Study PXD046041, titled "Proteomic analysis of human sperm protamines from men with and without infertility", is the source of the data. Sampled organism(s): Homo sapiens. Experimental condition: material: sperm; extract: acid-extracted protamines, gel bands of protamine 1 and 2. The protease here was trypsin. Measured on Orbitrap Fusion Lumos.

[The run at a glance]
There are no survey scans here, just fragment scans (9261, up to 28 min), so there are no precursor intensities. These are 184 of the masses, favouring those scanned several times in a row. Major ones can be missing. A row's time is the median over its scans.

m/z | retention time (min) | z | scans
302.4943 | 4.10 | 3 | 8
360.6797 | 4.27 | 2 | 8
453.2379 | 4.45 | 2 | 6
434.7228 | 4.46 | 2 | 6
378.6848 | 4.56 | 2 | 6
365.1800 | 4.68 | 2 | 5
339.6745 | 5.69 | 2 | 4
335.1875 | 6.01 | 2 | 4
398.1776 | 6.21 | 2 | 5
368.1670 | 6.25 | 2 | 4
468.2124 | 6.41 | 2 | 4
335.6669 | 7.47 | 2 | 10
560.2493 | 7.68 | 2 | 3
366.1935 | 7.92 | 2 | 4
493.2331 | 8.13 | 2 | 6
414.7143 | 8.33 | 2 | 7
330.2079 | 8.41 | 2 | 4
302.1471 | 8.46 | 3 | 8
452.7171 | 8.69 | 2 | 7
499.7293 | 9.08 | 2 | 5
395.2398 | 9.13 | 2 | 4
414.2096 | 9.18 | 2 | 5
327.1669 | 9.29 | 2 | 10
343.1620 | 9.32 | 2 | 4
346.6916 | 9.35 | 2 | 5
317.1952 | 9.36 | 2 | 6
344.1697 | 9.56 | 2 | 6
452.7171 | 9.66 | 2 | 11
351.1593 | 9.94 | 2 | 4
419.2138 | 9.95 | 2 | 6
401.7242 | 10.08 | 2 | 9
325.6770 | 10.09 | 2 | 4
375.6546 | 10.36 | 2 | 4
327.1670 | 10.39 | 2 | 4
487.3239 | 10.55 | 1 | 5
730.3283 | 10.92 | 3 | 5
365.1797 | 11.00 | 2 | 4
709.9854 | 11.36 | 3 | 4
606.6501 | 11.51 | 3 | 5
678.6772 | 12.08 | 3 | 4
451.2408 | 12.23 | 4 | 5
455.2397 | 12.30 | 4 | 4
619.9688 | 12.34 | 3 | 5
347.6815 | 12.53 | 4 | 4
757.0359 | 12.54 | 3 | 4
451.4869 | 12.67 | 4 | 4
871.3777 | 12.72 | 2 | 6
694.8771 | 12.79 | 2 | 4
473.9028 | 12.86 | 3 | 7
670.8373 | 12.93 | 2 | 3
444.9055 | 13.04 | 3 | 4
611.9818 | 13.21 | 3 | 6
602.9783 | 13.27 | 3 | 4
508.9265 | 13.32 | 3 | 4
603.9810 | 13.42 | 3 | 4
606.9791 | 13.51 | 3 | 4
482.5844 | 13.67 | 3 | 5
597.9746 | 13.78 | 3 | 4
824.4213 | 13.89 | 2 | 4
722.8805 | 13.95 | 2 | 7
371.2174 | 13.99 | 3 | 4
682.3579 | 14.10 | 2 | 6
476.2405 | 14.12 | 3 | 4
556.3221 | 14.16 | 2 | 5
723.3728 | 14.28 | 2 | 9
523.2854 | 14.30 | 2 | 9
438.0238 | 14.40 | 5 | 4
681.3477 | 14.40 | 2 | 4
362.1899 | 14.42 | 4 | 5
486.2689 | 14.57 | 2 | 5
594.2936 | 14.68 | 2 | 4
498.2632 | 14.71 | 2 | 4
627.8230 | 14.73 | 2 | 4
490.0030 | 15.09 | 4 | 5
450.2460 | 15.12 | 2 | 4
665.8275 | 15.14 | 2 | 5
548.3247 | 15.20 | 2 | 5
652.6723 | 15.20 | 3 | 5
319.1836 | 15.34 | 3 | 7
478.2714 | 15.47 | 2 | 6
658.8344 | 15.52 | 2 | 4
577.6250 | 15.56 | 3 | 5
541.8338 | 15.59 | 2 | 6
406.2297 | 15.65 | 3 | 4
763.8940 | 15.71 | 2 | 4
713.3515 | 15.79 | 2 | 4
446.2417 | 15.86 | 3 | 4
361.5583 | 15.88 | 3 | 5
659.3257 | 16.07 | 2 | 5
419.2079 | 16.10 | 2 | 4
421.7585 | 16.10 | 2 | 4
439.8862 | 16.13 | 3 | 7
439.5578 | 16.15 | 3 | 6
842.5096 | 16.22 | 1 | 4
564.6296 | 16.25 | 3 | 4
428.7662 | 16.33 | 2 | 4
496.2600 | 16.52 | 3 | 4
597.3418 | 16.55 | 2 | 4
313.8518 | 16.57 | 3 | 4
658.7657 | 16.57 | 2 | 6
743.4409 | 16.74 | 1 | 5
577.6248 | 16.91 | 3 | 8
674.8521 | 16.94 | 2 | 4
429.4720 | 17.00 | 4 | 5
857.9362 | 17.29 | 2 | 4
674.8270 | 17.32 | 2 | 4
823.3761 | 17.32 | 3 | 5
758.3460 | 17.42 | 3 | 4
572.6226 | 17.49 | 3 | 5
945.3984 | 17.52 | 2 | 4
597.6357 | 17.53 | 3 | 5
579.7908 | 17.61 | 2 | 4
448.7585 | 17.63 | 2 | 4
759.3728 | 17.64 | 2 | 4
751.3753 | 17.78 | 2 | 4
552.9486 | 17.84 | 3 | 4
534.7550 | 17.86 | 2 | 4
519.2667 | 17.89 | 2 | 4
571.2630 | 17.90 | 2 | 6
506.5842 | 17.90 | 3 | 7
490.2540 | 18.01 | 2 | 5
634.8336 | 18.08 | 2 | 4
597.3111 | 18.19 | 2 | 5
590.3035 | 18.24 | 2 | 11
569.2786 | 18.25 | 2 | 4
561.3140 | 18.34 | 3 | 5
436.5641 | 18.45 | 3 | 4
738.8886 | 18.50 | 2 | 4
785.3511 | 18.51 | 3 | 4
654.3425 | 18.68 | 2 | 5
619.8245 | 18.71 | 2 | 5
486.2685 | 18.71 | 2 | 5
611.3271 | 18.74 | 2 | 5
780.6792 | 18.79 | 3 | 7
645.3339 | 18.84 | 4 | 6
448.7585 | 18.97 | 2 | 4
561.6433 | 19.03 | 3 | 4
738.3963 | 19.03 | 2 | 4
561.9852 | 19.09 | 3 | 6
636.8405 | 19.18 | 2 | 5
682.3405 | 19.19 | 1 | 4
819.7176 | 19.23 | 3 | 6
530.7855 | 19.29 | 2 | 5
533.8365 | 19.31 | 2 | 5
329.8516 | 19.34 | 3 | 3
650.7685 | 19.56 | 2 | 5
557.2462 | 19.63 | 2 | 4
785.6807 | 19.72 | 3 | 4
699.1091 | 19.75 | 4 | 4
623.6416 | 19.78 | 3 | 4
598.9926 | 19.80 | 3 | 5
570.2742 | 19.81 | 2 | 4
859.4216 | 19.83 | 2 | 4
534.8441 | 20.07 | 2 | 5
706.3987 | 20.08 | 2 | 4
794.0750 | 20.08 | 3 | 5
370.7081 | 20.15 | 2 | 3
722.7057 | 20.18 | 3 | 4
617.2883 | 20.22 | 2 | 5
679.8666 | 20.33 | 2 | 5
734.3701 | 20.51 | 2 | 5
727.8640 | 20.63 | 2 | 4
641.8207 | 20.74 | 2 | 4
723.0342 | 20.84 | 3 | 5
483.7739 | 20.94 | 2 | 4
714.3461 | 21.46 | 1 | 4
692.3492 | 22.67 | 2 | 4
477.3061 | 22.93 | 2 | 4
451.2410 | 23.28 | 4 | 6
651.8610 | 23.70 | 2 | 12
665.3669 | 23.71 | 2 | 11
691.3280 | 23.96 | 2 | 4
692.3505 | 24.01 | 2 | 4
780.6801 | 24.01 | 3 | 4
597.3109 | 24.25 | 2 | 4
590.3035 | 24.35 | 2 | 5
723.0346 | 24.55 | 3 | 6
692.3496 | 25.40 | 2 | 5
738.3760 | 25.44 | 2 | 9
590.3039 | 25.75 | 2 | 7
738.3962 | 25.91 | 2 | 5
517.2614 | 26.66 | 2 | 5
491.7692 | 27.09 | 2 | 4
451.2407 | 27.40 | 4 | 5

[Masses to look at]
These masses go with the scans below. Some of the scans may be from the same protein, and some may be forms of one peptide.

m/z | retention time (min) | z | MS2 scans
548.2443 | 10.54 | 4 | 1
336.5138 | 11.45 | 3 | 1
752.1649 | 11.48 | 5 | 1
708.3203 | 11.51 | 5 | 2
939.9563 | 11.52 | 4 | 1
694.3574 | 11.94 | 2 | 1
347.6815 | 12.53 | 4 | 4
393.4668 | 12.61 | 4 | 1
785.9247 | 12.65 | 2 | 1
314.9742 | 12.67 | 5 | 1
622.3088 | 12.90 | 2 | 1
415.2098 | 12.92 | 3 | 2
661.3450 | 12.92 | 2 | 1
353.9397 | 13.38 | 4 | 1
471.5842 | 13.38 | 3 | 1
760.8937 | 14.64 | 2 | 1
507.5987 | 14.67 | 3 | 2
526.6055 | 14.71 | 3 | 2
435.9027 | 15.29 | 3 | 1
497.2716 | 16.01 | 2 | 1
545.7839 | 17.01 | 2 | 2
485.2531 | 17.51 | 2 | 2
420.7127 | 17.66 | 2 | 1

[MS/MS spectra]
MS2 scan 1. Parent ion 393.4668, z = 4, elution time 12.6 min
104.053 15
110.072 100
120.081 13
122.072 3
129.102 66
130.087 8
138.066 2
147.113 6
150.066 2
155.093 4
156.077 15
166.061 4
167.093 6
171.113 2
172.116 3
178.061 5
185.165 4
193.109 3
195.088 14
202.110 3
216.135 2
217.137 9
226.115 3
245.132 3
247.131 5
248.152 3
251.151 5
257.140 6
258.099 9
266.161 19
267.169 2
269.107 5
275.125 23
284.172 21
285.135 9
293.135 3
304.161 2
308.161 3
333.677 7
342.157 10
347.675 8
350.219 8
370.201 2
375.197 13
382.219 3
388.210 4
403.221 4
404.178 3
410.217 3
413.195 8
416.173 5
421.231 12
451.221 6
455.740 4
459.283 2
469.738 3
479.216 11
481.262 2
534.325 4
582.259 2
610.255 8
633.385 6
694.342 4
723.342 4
Call: SKGHFHMIVIHHK
Match confidence: almost certain, 99%
From: Semenogelin-2 (SEMG2, Q02383)
Annotation:
104.05 → immonium M
110.07 → immonium H
120.08 → immonium F
129.10 → y1-H2O
130.09 → y1-NH3
147.11 → y1
216.14 → b2
266.16 → y2-H2O
284.17 → y2
342.16 → internal GHF
347.68 → b6++
350.22 → internal VIH
382.22 → a4
388.21 → internal IHH
403.22 → y3-H2O
410.22 → b4
413.20 → b7++
416.17 → internal FHM
421.23 → y3
469.74 → b8++
479.22 → internal GHFH
481.26 → internal HMIV
633.39 → y5
694.34 → b6

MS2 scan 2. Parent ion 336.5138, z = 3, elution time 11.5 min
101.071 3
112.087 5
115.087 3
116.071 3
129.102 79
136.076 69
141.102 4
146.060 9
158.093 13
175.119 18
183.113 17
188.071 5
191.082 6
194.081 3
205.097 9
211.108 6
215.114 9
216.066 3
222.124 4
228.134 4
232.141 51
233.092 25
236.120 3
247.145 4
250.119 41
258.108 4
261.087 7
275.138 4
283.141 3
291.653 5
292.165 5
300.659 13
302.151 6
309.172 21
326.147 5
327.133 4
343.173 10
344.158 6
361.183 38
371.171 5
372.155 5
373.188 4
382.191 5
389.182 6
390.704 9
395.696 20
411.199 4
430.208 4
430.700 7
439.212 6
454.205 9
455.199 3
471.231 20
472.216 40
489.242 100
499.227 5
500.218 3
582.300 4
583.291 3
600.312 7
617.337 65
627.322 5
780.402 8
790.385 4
Call: LNYKQEGR
Match confidence: almost certain, 99%
From: Semenogelin-2 (SEMG2, Q02383)
Annotation:
101.07 → immonium Q
112.09 → immonium R-NH3
136.08 → immonium Y
158.09 → y1-NH3
175.12 → y1
211.11 → b2-NH3
215.11 → y2-NH3
228.13 → b2
232.14 → y2
236.12 → y4-H2O++
258.11 → internal QE
292.17 → internal YK
300.66 → y5-NH3++
309.17 → y5++
343.17 → y3-H2O
344.16 → y3-NH3
361.18 → y3
373.19 → b3-H2O
382.19 → y6-NH3++
390.70 → y6++
439.21 → y7-NH3++
471.23 → y4-H2O
472.22 → y4-NH3
489.24 → y4
600.31 → y5-NH3
617.34 → y5
780.40 → y6

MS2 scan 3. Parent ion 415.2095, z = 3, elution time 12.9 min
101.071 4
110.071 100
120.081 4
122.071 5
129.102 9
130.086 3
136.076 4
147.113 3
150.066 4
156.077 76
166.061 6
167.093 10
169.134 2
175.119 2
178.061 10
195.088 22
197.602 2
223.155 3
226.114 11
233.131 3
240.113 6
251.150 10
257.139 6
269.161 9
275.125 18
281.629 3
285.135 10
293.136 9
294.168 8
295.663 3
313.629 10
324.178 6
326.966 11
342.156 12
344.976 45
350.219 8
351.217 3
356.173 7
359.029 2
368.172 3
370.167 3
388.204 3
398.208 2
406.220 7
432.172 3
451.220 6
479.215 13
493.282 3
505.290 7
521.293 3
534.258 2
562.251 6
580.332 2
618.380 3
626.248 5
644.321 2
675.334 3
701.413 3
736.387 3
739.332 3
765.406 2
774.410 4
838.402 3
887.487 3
Call: GHFHM(ox)IVIHH
Match confidence: almost certain, 99%
From: Semenogelin-2 (SEMG2, Q02383)
Annotation:
110.07 → immonium H
120.08 → immonium F
156.08 → y1
167.09 → a2
195.09 → b2
223.16 → internal IH-CO
240.11 → b4++
251.15 → internal IH
257.14 → internal HF-CO
275.13 → y2-H2O
285.14 → internal HF
293.14 → y2
313.63 → b5++
342.16 → b3
350.22 → internal VIH
370.17 → b6++
406.22 → y3
432.17 → internal FHM(ox)
451.22 → a4
479.22 → b4
505.29 → y4
562.25 → b5-CH4SO
626.25 → b5
675.33 → b6-CH4SO
701.41 → y6-CH4SO
739.33 → b6
765.41 → y6
774.41 → b7-CH4SO
838.40 → b7
887.49 → b8-CH4SO

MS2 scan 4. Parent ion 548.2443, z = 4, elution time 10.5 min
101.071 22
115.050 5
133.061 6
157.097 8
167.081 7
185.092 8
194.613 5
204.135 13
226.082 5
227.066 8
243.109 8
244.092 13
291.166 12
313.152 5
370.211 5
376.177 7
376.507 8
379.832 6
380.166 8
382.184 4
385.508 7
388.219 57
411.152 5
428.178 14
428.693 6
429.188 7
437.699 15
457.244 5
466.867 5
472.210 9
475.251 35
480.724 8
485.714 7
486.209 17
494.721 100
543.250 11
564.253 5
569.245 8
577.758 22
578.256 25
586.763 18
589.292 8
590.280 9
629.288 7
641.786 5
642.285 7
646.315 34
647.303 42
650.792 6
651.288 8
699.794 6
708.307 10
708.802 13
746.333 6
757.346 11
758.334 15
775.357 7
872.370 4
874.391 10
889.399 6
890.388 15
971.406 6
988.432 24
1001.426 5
Call: GGQAHHGTQNPSQDQGN(deam)SPSGK
Match confidence: more likely than not, 80%
Could also be: GGQAHHGTQNPSQDQ(deam)GNSPSGK [less likely, 15%]
The fragments leave the site open.
From: Semenogelin-2 (SEMG2, Q02383)
Annotation, taking the likeliest candidate:
101.07 → immonium Q
115.05 → b2
157.10 → internal PS-CO
167.08 → internal PS-H2O
185.09 → internal PS
194.61 → y4++
204.14 → y2
226.08 → b3-NH3
243.11 → b3
244.09 → internal QD
291.17 → y3
313.15 → internal PSQ
370.21 → y4-H2O
388.22 → y4
428.18 → internal PSQD
428.69 → b9-H2O++
429.19 → b9-NH3++
437.70 → b9++
457.24 → y5-H2O
475.25 → y5
485.71 → b10-H2O++
486.21 → b10-NH3++
494.72 → b10++
543.25 → b11++
577.76 → b12-H2O++
578.26 → b12-NH3++
586.76 → b12++
590.28 → y6
629.29 → y7-H2O
641.79 → b13-H2O++
642.29 → b13-NH3++
647.30 → y7
650.79 → b13++
651.29 → b13++ iso1
699.79 → b14-NH3++
708.31 → b14++
708.80 → b14++ iso1
746.33 → b8
757.35 → y8-H2O
758.33 → y8-NH3
775.36 → y8
872.37 → y9-H2O
874.39 → b9
890.39 → y9
971.41 → b10-NH3
988.43 → b10
1001.43 → y10-NH3

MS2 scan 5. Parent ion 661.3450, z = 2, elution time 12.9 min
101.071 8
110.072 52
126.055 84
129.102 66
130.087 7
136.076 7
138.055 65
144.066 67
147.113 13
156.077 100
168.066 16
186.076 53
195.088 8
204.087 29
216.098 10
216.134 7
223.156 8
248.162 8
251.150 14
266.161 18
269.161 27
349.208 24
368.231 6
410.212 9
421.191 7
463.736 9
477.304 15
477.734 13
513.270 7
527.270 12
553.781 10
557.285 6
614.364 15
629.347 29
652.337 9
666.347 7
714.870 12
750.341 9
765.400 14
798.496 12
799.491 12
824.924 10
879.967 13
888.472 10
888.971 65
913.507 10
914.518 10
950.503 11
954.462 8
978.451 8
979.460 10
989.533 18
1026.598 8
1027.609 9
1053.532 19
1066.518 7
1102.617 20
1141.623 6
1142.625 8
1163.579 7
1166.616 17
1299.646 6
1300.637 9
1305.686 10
Call: SKGHFHM(ox)IVIH
Match confidence: highly likely, 90%
Could also be: SKGHFH(ox)MIVIH [less likely, 5%]
The fragments leave the site open.
From: Semenogelin-2 (SEMG2, Q02383)
Annotation, taking the likeliest candidate:
110.07 → immonium H
156.08 → y1
216.13 → b2
251.15 → y2-H2O
269.16 → y2
368.23 → y3
410.21 → b4
421.19 → b7++
477.73 → b8++
527.27 → b9++
553.78 → y9++
557.29 → b5
629.35 → parent-CH4SO++
652.34 → parent-H2O++
765.40 → y6
954.46 → b8
989.53 → b9-CH4SO
1053.53 → b9
1102.62 → b10-CH4SO
1166.62 → b10

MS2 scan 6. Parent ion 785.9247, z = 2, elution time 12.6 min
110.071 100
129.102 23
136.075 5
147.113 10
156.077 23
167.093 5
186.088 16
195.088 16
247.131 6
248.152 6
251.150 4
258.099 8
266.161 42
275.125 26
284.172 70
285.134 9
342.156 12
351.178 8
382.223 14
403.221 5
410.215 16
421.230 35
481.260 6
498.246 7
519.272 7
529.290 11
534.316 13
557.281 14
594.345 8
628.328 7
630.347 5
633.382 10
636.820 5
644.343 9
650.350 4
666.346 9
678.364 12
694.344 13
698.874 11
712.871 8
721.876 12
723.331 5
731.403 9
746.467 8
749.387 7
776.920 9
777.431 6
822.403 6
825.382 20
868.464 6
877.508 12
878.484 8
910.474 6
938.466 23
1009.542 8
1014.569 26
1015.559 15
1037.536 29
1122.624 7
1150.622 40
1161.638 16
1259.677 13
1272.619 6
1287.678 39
Same neutral mass as scan 1, at another charge and at about the same time. Shared peaks include scan 1's b4, b6, y1, y2, y3 and y5.
Call: SKGHFHMIVIHHK
Match confidence: almost certain, 98%
From: Semenogelin-2 (SEMG2, Q02383)
Annotation:
110.07 → immonium H
129.10 → y1-H2O
147.11 → y1
167.09 → internal GH-CO
195.09 → internal GH
247.13 → internal HH-CO
251.15 → internal IH
266.16 → y2-H2O
275.13 → internal HH
284.17 → y2
285.13 → internal HF
342.16 → internal GHF
382.22 → a4
403.22 → y3-H2O
410.22 → b4
421.23 → y3
481.26 → internal HMIV
519.27 → b9++
529.29 → a5
534.32 → y4
557.28 → b5
633.38 → y5
644.34 → b11++
666.35 → a6
678.36 → y11++
694.34 → b6
712.87 → b12++
746.47 → y6
776.92 → parent-H2O++
825.38 → b7
877.51 → y7
910.47 → a8
938.47 → b8
1009.54 → a9
1014.57 → y8
1037.54 → b9
1122.62 → a10
1150.62 → b10
1161.64 → y9
1259.68 → a11
1287.68 → b11

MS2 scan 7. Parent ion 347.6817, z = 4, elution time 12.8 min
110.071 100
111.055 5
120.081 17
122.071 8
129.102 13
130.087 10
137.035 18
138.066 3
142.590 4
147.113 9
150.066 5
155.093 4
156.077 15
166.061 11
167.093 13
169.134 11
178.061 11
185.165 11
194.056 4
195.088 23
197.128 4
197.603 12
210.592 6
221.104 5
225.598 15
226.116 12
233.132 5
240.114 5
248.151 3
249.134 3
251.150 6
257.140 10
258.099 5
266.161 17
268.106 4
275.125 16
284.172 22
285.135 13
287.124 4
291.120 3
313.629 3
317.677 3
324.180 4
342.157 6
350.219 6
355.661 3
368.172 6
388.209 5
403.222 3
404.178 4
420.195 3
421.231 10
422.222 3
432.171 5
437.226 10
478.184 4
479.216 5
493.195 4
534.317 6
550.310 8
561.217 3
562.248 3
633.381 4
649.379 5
Compared with scan 3, this peptide measures about 144.09 Da heavier. The peaks in common include scan 3's b2, b3, b4, b4++ and b5++. Moved by the same mass: that scan's y2 to 437.23 (y3 here), y3 to 550.31 (y4 here), y4 to 649.38 (y5 here).
Call: GHFHM(ox)IVIH(ox)HK
Match confidence: more likely than not, 65%
Could also be: anything else [less likely, 35%]
From: Semenogelin-2 (SEMG2, Q02383), if the peptide is right
Annotation:
110.07 → immonium H
120.08 → immonium F
129.10 → y1-H2O
130.09 → y1-NH3
142.59 → y2++
147.11 → y1
167.09 → a2
195.09 → b2
240.11 → b4++
257.14 → internal HF-CO
266.16 → y2-H2O
284.17 → y2
285.14 → internal HF
291.12 → internal H(ox)H
313.63 → b5++
342.16 → b3
420.20 → y3-NH3
432.17 → internal FHM(ox)
437.23 → y3
479.22 → b4
550.31 → y4
649.38 → y5

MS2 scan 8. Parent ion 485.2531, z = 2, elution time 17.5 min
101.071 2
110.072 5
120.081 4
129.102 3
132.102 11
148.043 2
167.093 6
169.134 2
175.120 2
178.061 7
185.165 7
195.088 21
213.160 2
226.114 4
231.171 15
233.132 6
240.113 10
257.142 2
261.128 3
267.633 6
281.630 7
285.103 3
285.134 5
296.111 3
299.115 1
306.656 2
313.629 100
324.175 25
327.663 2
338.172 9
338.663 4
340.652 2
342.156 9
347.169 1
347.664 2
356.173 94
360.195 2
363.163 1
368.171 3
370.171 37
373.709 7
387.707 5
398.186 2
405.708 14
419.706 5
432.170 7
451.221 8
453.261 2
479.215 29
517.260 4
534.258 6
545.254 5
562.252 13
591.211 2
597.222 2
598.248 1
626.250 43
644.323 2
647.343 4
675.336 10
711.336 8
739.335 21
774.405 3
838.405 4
Relative to scan 3, this peptide measures about 274.12 Da lighter. Recurring here: scan 3's b3, b4, b4++, b5, b5++, b6, b6++ and b7. Shifted by that mass: that scan's y3 to 132.10 (y1 here), y4 to 231.17 (y2 here).
Call: GHFHM(ox)IVI
Match confidence: almost certain, 99%
From: Semenogelin-2 (SEMG2, Q02383)
Annotation:
110.07 → immonium H
120.08 → immonium F
132.10 → y1
167.09 → a2
195.09 → b2
213.16 → y2-H2O
231.17 → y2
233.13 → internal M(ox)I-CO
240.11 → b4++
257.14 → internal HF-CO
261.13 → internal M(ox)I
285.10 → internal HM(ox)
285.13 → internal HF
313.63 → b5++
342.16 → b3
360.20 → internal M(ox)IV
370.17 → b6++
398.19 → internal HM(ox)I
419.71 → b7++
432.17 → internal FHM(ox)
451.22 → a4
479.22 → b4
545.25 → internal FHM(ox)I
562.25 → b5-CH4SO
626.25 → b5
675.34 → b6-CH4SO
711.34 → a6
739.34 → b6
774.41 → b7-CH4SO
838.41 → b7

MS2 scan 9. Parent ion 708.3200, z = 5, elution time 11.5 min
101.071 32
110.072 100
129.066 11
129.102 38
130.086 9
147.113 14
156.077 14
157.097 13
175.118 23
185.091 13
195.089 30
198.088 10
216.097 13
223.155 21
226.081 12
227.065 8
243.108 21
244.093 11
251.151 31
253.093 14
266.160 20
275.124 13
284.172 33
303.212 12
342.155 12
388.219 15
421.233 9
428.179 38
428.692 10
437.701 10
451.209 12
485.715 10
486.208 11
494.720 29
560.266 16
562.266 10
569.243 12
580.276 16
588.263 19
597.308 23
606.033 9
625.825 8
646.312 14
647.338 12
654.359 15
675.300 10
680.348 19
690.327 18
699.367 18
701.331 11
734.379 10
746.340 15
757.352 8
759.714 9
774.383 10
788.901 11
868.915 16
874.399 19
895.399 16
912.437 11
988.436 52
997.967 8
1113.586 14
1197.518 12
Call: GGQAHHGTQNPSQDQGNSPSGKGLSSQ(deam)C(cam)SNTEKR
Match confidence: more likely than not, 65%
Could also be: GGQAHHGTQNPSQDQGNSPSGKGLSSQC(cam)SN(deam)TEKR [less likely, 15%]; anything else [less likely, 20%]
The fragments leave the site open.
From: Semenogelin-2 (SEMG2, Q02383)
Annotation, taking the likeliest candidate:
101.07 → immonium Q
110.07 → immonium H
175.12 → y1
226.08 → b3-NH3
243.11 → b3
303.21 → y2
428.18 → internal PSQD
428.69 → b9-H2O++
437.70 → b9++
451.21 → b5
485.72 → b10-H2O++
486.21 → b10-NH3++
494.72 → b10++
560.27 → a6
588.26 → b6
647.34 → y5
675.30 → y12-H2O++
734.38 → y6
746.34 → b8
868.92 → y16++
874.40 → b9
912.44 → y17++
988.44 → b10
997.97 → y19++
1197.52 → y10

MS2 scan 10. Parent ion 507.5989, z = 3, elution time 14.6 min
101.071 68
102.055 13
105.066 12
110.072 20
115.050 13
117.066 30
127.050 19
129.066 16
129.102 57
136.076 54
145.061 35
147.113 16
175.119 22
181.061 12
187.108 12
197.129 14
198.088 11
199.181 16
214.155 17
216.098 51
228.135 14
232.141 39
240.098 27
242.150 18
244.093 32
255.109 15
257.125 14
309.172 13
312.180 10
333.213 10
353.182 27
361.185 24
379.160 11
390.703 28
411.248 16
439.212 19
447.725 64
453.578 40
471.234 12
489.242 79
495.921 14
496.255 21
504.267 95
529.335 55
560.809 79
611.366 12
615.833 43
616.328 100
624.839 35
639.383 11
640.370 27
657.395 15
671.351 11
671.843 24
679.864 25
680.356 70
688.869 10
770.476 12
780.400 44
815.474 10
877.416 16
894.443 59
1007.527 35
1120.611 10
Relative to scan 2, the neutral mass is about 513.26 Da heavier. Recurring here: scan 2's y1, y2, y3, y4, y5++, y6 and y6++.
Call: GSQQLLNYKQEGR
Match confidence: almost certain, 99%
From: Semenogelin-2 (SEMG2, Q02383)
Annotation:
101.07 → immonium Q
102.06 → immonium E
117.07 → a2
127.05 → b2-H2O
136.08 → immonium Y
145.06 → b2
175.12 → y1
198.09 → internal SQ-H2O
214.16 → internal QL-CO
216.10 → internal SQ
228.14 → internal LN
232.14 → y2
242.15 → internal QL
255.11 → b3-H2O
257.13 → internal QQ
309.17 → y5++
361.19 → y3
390.70 → y6++
439.21 → y7-NH3++
447.73 → y7++
471.23 → y4-H2O
489.24 → y4
496.26 → b5-H2O
504.27 → y8++
560.81 → y9++
615.83 → y10-H2O++
616.33 → y10-NH3++
624.84 → y10++
679.86 → y11-H2O++
680.36 → y11-NH3++
688.87 → y11++
780.40 → y6
877.42 → y7-NH3
894.44 → y7
1007.53 → y8
1120.61 → y9

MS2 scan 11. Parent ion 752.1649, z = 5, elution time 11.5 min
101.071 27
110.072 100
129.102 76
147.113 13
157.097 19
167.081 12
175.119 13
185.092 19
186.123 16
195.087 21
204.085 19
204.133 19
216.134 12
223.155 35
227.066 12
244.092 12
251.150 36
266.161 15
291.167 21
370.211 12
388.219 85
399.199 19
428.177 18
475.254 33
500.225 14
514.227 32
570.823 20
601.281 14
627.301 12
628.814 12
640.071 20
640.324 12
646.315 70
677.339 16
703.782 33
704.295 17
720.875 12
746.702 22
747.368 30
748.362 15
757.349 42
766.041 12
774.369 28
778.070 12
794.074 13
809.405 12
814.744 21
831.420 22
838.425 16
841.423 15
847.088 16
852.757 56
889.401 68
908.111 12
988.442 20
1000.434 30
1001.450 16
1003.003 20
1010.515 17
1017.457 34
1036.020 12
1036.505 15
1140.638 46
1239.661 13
Call: SKGHFHM(ox)IVIHHKGGQAHHGTQNPSQDQGNSPSGK
Match confidence: highly likely, 90%
From: Semenogelin-2 (SEMG2, Q02383)
Annotation:
101.07 → immonium Q
110.07 → immonium H
129.10 → y1-H2O
147.11 → y1
157.10 → internal PS-CO
167.08 → internal PS-H2O
185.09 → internal PS
186.12 → y2-H2O
195.09 → internal GH
204.13 → y2
216.13 → b2
223.16 → internal IH-CO
244.09 → internal QD
251.15 → internal IH
266.16 → internal HK
291.17 → y3
370.21 → y4-H2O
388.22 → y4
428.18 → internal PSQD
475.25 → y5
500.23 → y10-H2O++
601.28 → y12++
646.32 → y7
720.88 → b12++
757.35 → y8-NH3
774.37 → y8
814.74 → b22+++
852.76 → b23+++
889.40 → y9
1000.43 → y10-NH3
1017.46 → y10
1036.51 → b9-NH3

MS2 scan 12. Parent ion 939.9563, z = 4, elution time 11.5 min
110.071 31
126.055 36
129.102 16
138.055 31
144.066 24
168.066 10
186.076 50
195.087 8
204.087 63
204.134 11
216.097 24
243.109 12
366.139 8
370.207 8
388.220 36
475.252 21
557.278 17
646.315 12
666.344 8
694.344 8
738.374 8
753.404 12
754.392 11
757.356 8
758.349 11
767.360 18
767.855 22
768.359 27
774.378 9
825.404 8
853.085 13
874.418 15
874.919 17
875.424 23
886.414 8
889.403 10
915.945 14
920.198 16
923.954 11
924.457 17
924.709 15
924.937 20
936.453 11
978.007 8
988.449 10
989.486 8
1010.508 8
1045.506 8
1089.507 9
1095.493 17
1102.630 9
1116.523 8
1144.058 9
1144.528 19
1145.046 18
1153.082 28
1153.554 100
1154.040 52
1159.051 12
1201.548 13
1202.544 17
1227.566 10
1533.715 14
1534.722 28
The same neutral mass as scan 11, at another charge and at about the same time. Recurring here: that scan's y2, y4, y5, y7, y8 and y9.
Call: SKGHFHM(ox)IVIHHKGGQAHHGTQNPSQDQGNSPSGK
Match confidence: highly likely, 90%
From: Semenogelin-2 (SEMG2, Q02383)
Annotation:
110.07 → immonium H
129.10 → y1-H2O
204.13 → y2
243.11 → internal GGQ
370.21 → y4-H2O
388.22 → y4
475.25 → y5
557.28 → b5
646.32 → y7
666.34 → a6
694.34 → b6
738.37 → b20+++
757.36 → y8-NH3
774.38 → y8
889.40 → y9
923.95 → parent-CH4SO++++
936.45 → b8-H2O
1116.52 → y31+++
1159.05 → y23++
1201.55 → y12
1202.54 → y12 iso1
1227.57 → y24++

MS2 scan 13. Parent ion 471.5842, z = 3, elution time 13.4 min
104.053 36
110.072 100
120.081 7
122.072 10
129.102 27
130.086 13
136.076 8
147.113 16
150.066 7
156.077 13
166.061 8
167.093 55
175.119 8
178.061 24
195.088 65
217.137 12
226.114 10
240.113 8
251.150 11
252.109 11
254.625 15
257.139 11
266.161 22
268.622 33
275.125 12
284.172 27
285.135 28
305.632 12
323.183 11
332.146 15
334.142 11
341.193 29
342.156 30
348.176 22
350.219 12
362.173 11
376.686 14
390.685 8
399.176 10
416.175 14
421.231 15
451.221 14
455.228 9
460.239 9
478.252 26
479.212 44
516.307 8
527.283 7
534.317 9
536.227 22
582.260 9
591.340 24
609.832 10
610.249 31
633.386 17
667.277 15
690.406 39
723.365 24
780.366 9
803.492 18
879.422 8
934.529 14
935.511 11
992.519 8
Call: GHFHMIVIHH(cam)K
Match confidence: about even, 45%
Could also be: GHFHMIVIH(cam)HK [less likely, 25%]; anything else [less likely, 30%]
The fragments leave the site open.
From: Semenogelin-2 (SEMG2, Q02383), if the peptide is right
Annotation, taking the likeliest candidate:
104.05 → immonium M
110.07 → immonium H
120.08 → immonium F
129.10 → y1-H2O
130.09 → y1-NH3
147.11 → y1
167.09 → a2
195.09 → b2
240.11 → b4++
251.15 → internal IH
257.14 → internal HF-CO
285.14 → internal HF
305.63 → b5++
323.18 → y2-H2O
332.15 → internal HH(cam)
341.19 → y2
342.16 → b3
350.22 → internal VIH
362.17 → b6++
416.18 → internal FHM
451.22 → a4
460.24 → y3-H2O
478.25 → y3
479.21 → b4
591.34 → y4
609.83 → y9++
690.41 → y5
803.49 → y6
934.53 → y7

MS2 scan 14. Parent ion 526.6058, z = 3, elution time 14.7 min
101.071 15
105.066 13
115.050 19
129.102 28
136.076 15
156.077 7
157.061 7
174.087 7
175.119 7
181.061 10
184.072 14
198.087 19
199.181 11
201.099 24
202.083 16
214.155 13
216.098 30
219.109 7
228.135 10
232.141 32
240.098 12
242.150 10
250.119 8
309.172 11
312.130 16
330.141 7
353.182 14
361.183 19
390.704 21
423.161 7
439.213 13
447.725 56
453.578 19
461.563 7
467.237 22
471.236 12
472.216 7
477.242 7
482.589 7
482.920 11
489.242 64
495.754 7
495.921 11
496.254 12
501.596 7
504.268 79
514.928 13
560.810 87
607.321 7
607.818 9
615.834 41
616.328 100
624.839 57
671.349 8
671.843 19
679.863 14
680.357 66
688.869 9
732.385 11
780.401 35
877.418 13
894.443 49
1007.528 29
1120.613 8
Against scan 10, the neutral mass is about 57.02 Da heavier. Shared peaks include that scan's y7, y7++, y8, y8++, y9, y9++, y10++ and y11++. Shifted by that mass: scan 10's b2 to 202.08 (b3 here).
Call: GGSQQLLNYKQEGR
Match confidence: almost certain, 99%
From: Semenogelin-2 (SEMG2, Q02383)
Annotation:
101.07 → immonium Q
115.05 → b2
136.08 → immonium Y
174.09 → a3
175.12 → y1
184.07 → b3-H2O
198.09 → internal SQ-H2O
202.08 → b3
214.16 → internal QL-CO
216.10 → internal SQ
228.14 → internal LN
232.14 → y2
242.15 → internal QL
309.17 → y5++
312.13 → b4-H2O
330.14 → b4
361.18 → y3
390.70 → y6++
439.21 → y7-NH3++
447.73 → y7++
471.24 → y4-H2O
472.22 → y4-NH3
489.24 → y4
495.75 → y8-NH3++
504.27 → y8++
560.81 → y9++
615.83 → y10-H2O++
616.33 → y10-NH3++
624.84 → y10++
679.86 → y11-H2O++
680.36 → y11-NH3++
688.87 → y11++
732.39 → y12++
780.40 → y6
877.42 → y7-NH3
894.44 → y7
1007.53 → y8
1120.61 → y9

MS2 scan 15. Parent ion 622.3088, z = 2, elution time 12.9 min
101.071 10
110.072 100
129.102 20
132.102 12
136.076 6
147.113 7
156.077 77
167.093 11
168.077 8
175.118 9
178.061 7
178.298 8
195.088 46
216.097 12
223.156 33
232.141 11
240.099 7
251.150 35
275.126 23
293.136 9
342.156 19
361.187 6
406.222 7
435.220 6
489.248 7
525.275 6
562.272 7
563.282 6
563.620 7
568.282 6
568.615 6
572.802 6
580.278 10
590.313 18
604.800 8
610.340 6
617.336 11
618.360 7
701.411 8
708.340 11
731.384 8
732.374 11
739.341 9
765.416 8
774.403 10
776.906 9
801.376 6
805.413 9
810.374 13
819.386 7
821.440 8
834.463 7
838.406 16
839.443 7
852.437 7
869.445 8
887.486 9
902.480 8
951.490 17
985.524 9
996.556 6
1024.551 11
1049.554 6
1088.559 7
Same neutral mass as scan 3, at another charge and at about the same time. Shared peaks include scan 3's b2, b3, b6, b7, y1, y2, y3 and y6.
Call: GHFHM(ox)IVIHH
Match confidence: almost certain, 98%
From: Semenogelin-2 (SEMG2, Q02383)
Annotation:
110.07 → immonium H
156.08 → y1
167.09 → a2
195.09 → b2
223.16 → internal IH-CO
251.15 → internal IH
275.13 → y2-H2O
293.14 → y2
342.16 → b3
406.22 → y3
525.28 → y8++
590.31 → parent-CH4SO++
618.36 → y5
701.41 → y6-CH4SO
739.34 → b6
765.42 → y6
838.41 → b7
902.48 → y7
951.49 → b8
1024.55 → b9-CH4SO
1049.55 → y8
1088.56 → b9

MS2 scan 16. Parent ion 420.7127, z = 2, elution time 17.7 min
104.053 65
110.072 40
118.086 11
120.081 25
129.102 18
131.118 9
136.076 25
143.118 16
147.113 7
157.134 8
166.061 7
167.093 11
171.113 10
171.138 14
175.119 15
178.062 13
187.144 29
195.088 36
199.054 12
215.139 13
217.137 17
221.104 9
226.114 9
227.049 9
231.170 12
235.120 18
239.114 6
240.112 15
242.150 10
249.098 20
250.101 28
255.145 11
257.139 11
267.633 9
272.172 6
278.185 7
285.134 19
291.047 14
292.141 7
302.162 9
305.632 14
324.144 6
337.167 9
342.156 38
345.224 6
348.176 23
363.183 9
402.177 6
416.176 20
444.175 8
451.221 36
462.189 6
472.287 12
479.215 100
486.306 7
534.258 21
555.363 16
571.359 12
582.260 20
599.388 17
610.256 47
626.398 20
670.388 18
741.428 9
Against scan 8, the neutral mass is about 129.08 Da lighter. Recurring here: that scan's b2, b3, b4 and b4++. Moved by the same mass, divided by the ion's charge: scan 8's b6 to 610.26 (b5 here), b6++ to 305.63 (b5++ here).
Call: GHFHMIV
Match confidence: highly likely, 90%
From: Semenogelin-2 (SEMG2, Q02383)
Annotation:
104.05 → immonium M
110.07 → immonium H
118.09 → y1
120.08 → immonium F
167.09 → a2
195.09 → b2
231.17 → y2
240.11 → b4++
305.63 → b5++
324.14 → b3-H2O
342.16 → b3
416.18 → internal FHM
451.22 → a4
479.22 → b4
582.26 → a5
610.26 → b5

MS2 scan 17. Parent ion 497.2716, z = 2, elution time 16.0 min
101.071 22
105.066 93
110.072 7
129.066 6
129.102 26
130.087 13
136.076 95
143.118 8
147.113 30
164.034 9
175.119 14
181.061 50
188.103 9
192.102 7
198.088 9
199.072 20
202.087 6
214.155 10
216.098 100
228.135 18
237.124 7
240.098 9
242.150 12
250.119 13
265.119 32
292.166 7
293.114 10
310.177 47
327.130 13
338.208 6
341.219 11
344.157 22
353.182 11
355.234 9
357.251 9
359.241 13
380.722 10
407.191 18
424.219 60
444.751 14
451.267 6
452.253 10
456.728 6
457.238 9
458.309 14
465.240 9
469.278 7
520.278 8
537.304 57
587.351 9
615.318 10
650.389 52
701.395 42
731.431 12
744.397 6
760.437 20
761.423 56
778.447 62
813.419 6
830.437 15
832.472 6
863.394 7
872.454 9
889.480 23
Call: SQQLLNYK
Match confidence: almost certain, 99%
From: Semenogelin-2 (SEMG2, Q02383)
Annotation:
101.07 → immonium Q
129.10 → y1-H2O
130.09 → y1-NH3
136.08 → immonium Y
147.11 → y1
188.10 → a2
198.09 → b2-H2O
199.07 → b2-NH3
214.16 → internal QL-CO
216.10 → b2
228.14 → internal LN
242.15 → internal QL
292.17 → y2-H2O
310.18 → y2
327.13 → b3-NH3
341.22 → internal LLN
344.16 → b3
355.23 → internal QLL
407.19 → y3-NH3
424.22 → y3
457.24 → b4
469.28 → internal QLLN
520.28 → y4-NH3
537.30 → y4
650.39 → y5
761.42 → y6-NH3
778.45 → y6
889.48 → y7-NH3

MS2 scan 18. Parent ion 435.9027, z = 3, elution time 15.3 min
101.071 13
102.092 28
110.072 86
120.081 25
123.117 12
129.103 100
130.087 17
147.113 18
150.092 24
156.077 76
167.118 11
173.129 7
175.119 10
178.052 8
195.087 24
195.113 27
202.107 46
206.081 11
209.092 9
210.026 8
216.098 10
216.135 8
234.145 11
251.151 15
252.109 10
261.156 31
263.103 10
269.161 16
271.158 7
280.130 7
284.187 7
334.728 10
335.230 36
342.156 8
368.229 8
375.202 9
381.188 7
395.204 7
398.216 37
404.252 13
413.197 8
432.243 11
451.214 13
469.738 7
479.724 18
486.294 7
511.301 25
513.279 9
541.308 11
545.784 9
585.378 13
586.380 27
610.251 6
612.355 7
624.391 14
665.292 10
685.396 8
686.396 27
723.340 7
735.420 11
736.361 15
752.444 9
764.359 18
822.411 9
Compared with scan 5, the neutral mass is about 15.99 Da lighter. Recurring here: scan 5's b2, y1, y2 and y3. Moved by the same mass, divided by the ion's charge: scan 5's b7++ to 413.20, b8++ to 469.74, y9++ to 545.78.
Call: SKGHFHMIVIH
Match confidence: almost certain, 98%
From: Semenogelin-2 (SEMG2, Q02383)
Annotation:
110.07 → immonium H
120.08 → immonium F
156.08 → y1
216.14 → b2
251.15 → y2-H2O
269.16 → y2
342.16 → internal GHF
368.23 → y3
413.20 → b7++
469.74 → b8++
545.78 → y9++
612.36 → y5

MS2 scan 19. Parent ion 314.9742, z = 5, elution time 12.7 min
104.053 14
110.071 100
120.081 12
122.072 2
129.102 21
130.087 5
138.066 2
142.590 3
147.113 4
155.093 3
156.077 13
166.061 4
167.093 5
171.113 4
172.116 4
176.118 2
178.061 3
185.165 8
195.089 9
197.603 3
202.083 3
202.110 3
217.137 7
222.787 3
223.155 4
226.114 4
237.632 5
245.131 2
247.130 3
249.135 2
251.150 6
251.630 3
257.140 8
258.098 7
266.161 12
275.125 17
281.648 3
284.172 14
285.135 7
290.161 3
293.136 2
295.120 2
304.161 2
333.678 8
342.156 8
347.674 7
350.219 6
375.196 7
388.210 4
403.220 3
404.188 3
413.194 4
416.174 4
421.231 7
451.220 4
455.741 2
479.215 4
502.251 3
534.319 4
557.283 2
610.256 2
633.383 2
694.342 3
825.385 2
The same neutral mass as scan 6, at another charge and at about the same time. Recurring here: that scan's b5, b6, b7, y1, y2, y3, y4 and y5.
Call: SKGHFHMIVIHHK
Match confidence: almost certain, 99%
From: Semenogelin-2 (SEMG2, Q02383)
Annotation:
104.05 → immonium M
110.07 → immonium H
120.08 → immonium F
129.10 → y1-H2O
130.09 → y1-NH3
142.59 → y2++
147.11 → y1
167.09 → internal GH-CO
195.09 → internal GH
217.14 → internal MI-CO
223.16 → internal IH-CO
245.13 → internal MI
247.13 → internal HH-CO
251.15 → internal IH
257.14 → internal HF-CO
266.16 → y2-H2O
275.13 → internal HH
284.17 → y2
285.14 → internal HF
342.16 → internal GHF
347.67 → b6++
350.22 → internal VIH
388.21 → internal IHH
403.22 → y3-H2O
404.19 → b7-H2O++
413.19 → b7++
416.17 → internal FHM
421.23 → y3
479.22 → internal GHFH
534.32 → y4
557.28 → b5
633.38 → y5
694.34 → b6
825.39 → b7

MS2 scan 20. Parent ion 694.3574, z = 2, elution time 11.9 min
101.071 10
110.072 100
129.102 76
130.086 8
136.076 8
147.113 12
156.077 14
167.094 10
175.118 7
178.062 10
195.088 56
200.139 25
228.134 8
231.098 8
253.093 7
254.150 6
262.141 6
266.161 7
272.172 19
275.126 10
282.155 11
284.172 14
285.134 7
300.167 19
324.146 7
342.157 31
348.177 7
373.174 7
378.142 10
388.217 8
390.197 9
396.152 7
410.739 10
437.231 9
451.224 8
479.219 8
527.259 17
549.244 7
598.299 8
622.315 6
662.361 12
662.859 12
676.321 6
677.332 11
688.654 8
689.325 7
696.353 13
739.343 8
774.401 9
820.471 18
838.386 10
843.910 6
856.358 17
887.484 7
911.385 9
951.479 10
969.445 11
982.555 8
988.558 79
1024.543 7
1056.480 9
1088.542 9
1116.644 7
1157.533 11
Against scan 3, this peptide measures about 144.09 Da heavier. Shared peaks include scan 3's b2, b3, b4, b6 and b7. Moved by the same mass: that scan's y1 to 300.17 (y2 here), y2 to 437.23 (y3 here).
Call: GHFHM(ox)IVIHH(ox)K
Match confidence: about even, 60%
Could also be: GHFHM(ox)IVIH(ox)HK [less likely, 10%]; anything else [less likely, 30%]
The fragments leave the site open.
From: Semenogelin-2 (SEMG2, Q02383), if the peptide is right
Annotation, taking the likeliest candidate:
110.07 → immonium H
129.10 → y1-H2O
130.09 → y1-NH3
147.11 → y1
167.09 → a2
195.09 → b2
282.16 → y2-H2O
300.17 → y2
324.15 → b3-H2O
342.16 → b3
437.23 → y3
451.22 → a4
479.22 → b4
662.36 → parent-CH4SO++
662.86 → parent-CH4SO++ iso1
739.34 → b6
774.40 → b7-CH4SO
838.39 → b7
887.48 → b8-CH4SO
951.48 → b8
982.56 → y8-CH4SO
1024.54 → b9-CH4SO
1088.54 → b9

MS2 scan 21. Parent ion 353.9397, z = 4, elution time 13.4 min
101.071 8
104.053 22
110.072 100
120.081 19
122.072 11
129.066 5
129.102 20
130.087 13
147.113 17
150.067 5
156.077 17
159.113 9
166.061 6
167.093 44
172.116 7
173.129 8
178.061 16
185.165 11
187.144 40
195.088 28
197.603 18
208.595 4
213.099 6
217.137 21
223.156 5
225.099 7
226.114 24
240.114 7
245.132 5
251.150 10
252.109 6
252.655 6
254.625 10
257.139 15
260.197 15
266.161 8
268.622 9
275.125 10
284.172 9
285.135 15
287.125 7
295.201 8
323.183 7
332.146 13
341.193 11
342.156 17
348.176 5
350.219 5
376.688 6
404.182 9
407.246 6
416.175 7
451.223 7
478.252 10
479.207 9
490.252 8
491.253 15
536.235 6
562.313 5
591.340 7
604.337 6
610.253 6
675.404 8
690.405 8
Call: GHFHMIVIHH(cam)K
Match confidence: about even, 40%
Could also be: GHFHMIVIH(cam)HK [less likely, 30%]; anything else [less likely, 30%]
The fragments leave the site open.
From: Semenogelin-2 (SEMG2, Q02383), if the peptide is right
Annotation, taking the likeliest candidate:
104.05 → immonium M
110.07 → immonium H
120.08 → immonium F
129.10 → y1-H2O
130.09 → y1-NH3
147.11 → y1
167.09 → a2
195.09 → b2
240.11 → b4++
323.18 → y2-H2O
341.19 → y2
342.16 → b3
350.22 → internal VIH
416.18 → internal FHM
478.25 → y3
591.34 → y4
610.25 → b5
690.41 → y5

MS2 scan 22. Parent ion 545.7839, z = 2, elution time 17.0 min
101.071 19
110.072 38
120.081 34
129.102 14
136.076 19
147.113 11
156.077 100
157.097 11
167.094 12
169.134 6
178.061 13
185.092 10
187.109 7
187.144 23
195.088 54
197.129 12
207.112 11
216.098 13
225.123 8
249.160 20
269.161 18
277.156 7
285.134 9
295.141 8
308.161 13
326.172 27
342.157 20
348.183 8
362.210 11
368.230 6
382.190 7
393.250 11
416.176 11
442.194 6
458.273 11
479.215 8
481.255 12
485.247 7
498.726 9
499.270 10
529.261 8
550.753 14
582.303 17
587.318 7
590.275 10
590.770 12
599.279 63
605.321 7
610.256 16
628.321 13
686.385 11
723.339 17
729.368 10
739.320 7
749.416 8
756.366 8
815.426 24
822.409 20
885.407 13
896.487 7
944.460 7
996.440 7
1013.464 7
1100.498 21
Against scan 18, the neutral mass is about 215.13 Da lighter. The peaks in common include that scan's y1, y2 and y3.
Call: GHFHMIVIH
Match confidence: almost certain, 99%
From: Semenogelin-2 (SEMG2, Q02383)
Annotation:
110.07 → immonium H
120.08 → immonium F
156.08 → y1
167.09 → a2
195.09 → b2
269.16 → y2
342.16 → b3
368.23 → y3
382.19 → internal HMI
416.18 → internal FHM
479.22 → b4
529.26 → internal FHMI
610.26 → b5
723.34 → b6
749.42 → y6
822.41 → b7
896.49 → y7

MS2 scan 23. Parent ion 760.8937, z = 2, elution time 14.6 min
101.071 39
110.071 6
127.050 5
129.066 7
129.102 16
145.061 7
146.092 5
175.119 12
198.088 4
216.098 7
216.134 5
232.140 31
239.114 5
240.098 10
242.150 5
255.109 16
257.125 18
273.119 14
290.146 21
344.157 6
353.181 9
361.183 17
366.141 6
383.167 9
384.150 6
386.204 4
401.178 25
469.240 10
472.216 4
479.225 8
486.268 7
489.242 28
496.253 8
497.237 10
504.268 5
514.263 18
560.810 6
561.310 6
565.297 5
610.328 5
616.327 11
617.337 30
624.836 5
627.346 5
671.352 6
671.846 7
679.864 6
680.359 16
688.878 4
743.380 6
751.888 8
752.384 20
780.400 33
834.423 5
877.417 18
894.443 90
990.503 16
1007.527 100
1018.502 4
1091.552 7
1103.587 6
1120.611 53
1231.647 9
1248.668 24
Same neutral mass as scan 10, in a different charge state and at about the same time. The peaks in common include scan 10's y4, y6, y7, y8, y8++, y9, y9++ and y10++.
Call: GSQQLLNYKQEGR
Match confidence: almost certain, 99%
From: Semenogelin-2 (SEMG2, Q02383)
Annotation:
101.07 → immonium Q
127.05 → b2-H2O
145.06 → b2
175.12 → y1
198.09 → internal SQ-H2O
216.10 → internal SQ
232.14 → y2
242.15 → internal QL
255.11 → b3-H2O
257.13 → internal QQ
273.12 → b3
344.16 → y3-NH3
361.18 → y3
383.17 → b4-H2O
384.15 → b4-NH3
386.20 → internal KQE
401.18 → b4
472.22 → y4-NH3
486.27 → a5
489.24 → y4
496.25 → b5-H2O
497.24 → b5-NH3
504.27 → y8++
514.26 → b5
560.81 → y9++
561.31 → y9++ iso1
616.33 → y10-NH3++
617.34 → y5
624.84 → y10++
627.35 → b6
679.86 → y11-H2O++
680.36 → y11-NH3++
751.89 → parent-H2O++
752.38 → parent-NH3++
780.40 → y6
877.42 → y7-NH3
894.44 → y7
990.50 → y8-NH3
1007.53 → y8
1103.59 → y9-NH3
1120.61 → y9
1231.65 → y10-NH3
1248.67 → y10

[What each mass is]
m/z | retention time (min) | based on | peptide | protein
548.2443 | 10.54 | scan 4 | GGQAHHGTQNPSQDQGN(deam)SPSGK (site uncertain) | SEMG2
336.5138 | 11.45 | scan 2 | LNYKQEGR | SEMG2
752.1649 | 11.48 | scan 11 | SKGHFHM(ox)IVIHHKGGQAHHGTQNPSQDQGNSPSGK | SEMG2
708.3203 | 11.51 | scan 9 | GGQAHHGTQNPSQDQGNSPSGKGLSSQ(deam)C(cam)SNTEKR (site uncertain) | SEMG2
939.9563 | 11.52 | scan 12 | SKGHFHM(ox)IVIHHKGGQAHHGTQNPSQDQGNSPSGK | SEMG2
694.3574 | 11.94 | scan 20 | GHFHM(ox)IVIHH(ox)K (uncertain) | SEMG2, if the peptide is right
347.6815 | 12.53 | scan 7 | GHFHM(ox)IVIH(ox)HK (uncertain) | SEMG2, if the peptide is right
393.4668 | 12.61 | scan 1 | SKGHFHMIVIHHK | SEMG2
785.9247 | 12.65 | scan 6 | SKGHFHMIVIHHK | SEMG2
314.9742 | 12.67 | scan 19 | SKGHFHMIVIHHK | SEMG2
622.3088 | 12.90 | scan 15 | GHFHM(ox)IVIHH | SEMG2
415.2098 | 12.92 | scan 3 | GHFHM(ox)IVIHH | SEMG2
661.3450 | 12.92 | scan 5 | SKGHFHM(ox)IVIH (site uncertain) | SEMG2
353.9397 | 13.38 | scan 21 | GHFHMIVIHH(cam)K (only a guess) | SEMG2, if the peptide is right
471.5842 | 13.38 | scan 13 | GHFHMIVIHH(cam)K (only a guess) | SEMG2, if the peptide is right
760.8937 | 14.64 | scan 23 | GSQQLLNYKQEGR | SEMG2
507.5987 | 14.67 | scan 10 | GSQQLLNYKQEGR | SEMG2
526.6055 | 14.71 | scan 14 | GGSQQLLNYKQEGR | SEMG2
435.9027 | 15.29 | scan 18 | SKGHFHMIVIH | SEMG2
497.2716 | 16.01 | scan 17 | SQQLLNYK | SEMG2
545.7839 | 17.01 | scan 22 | GHFHMIVIH | SEMG2
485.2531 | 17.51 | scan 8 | GHFHM(ox)IVI | SEMG2
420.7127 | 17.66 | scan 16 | GHFHMIV | SEMG2

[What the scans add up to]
- Scans 1, 2, 3, 4, 5, 6, 8, 9, 10, 11, 12, 14, 15, 16, 17, 18, 19, 22 and 23: 13 peptides of Semenogelin-2 (SEMG2, Q02383). These scans cover residues 101-114 and 119-165 of its 582 residues. Scans 7, 13, 20 and 21 may belong here too.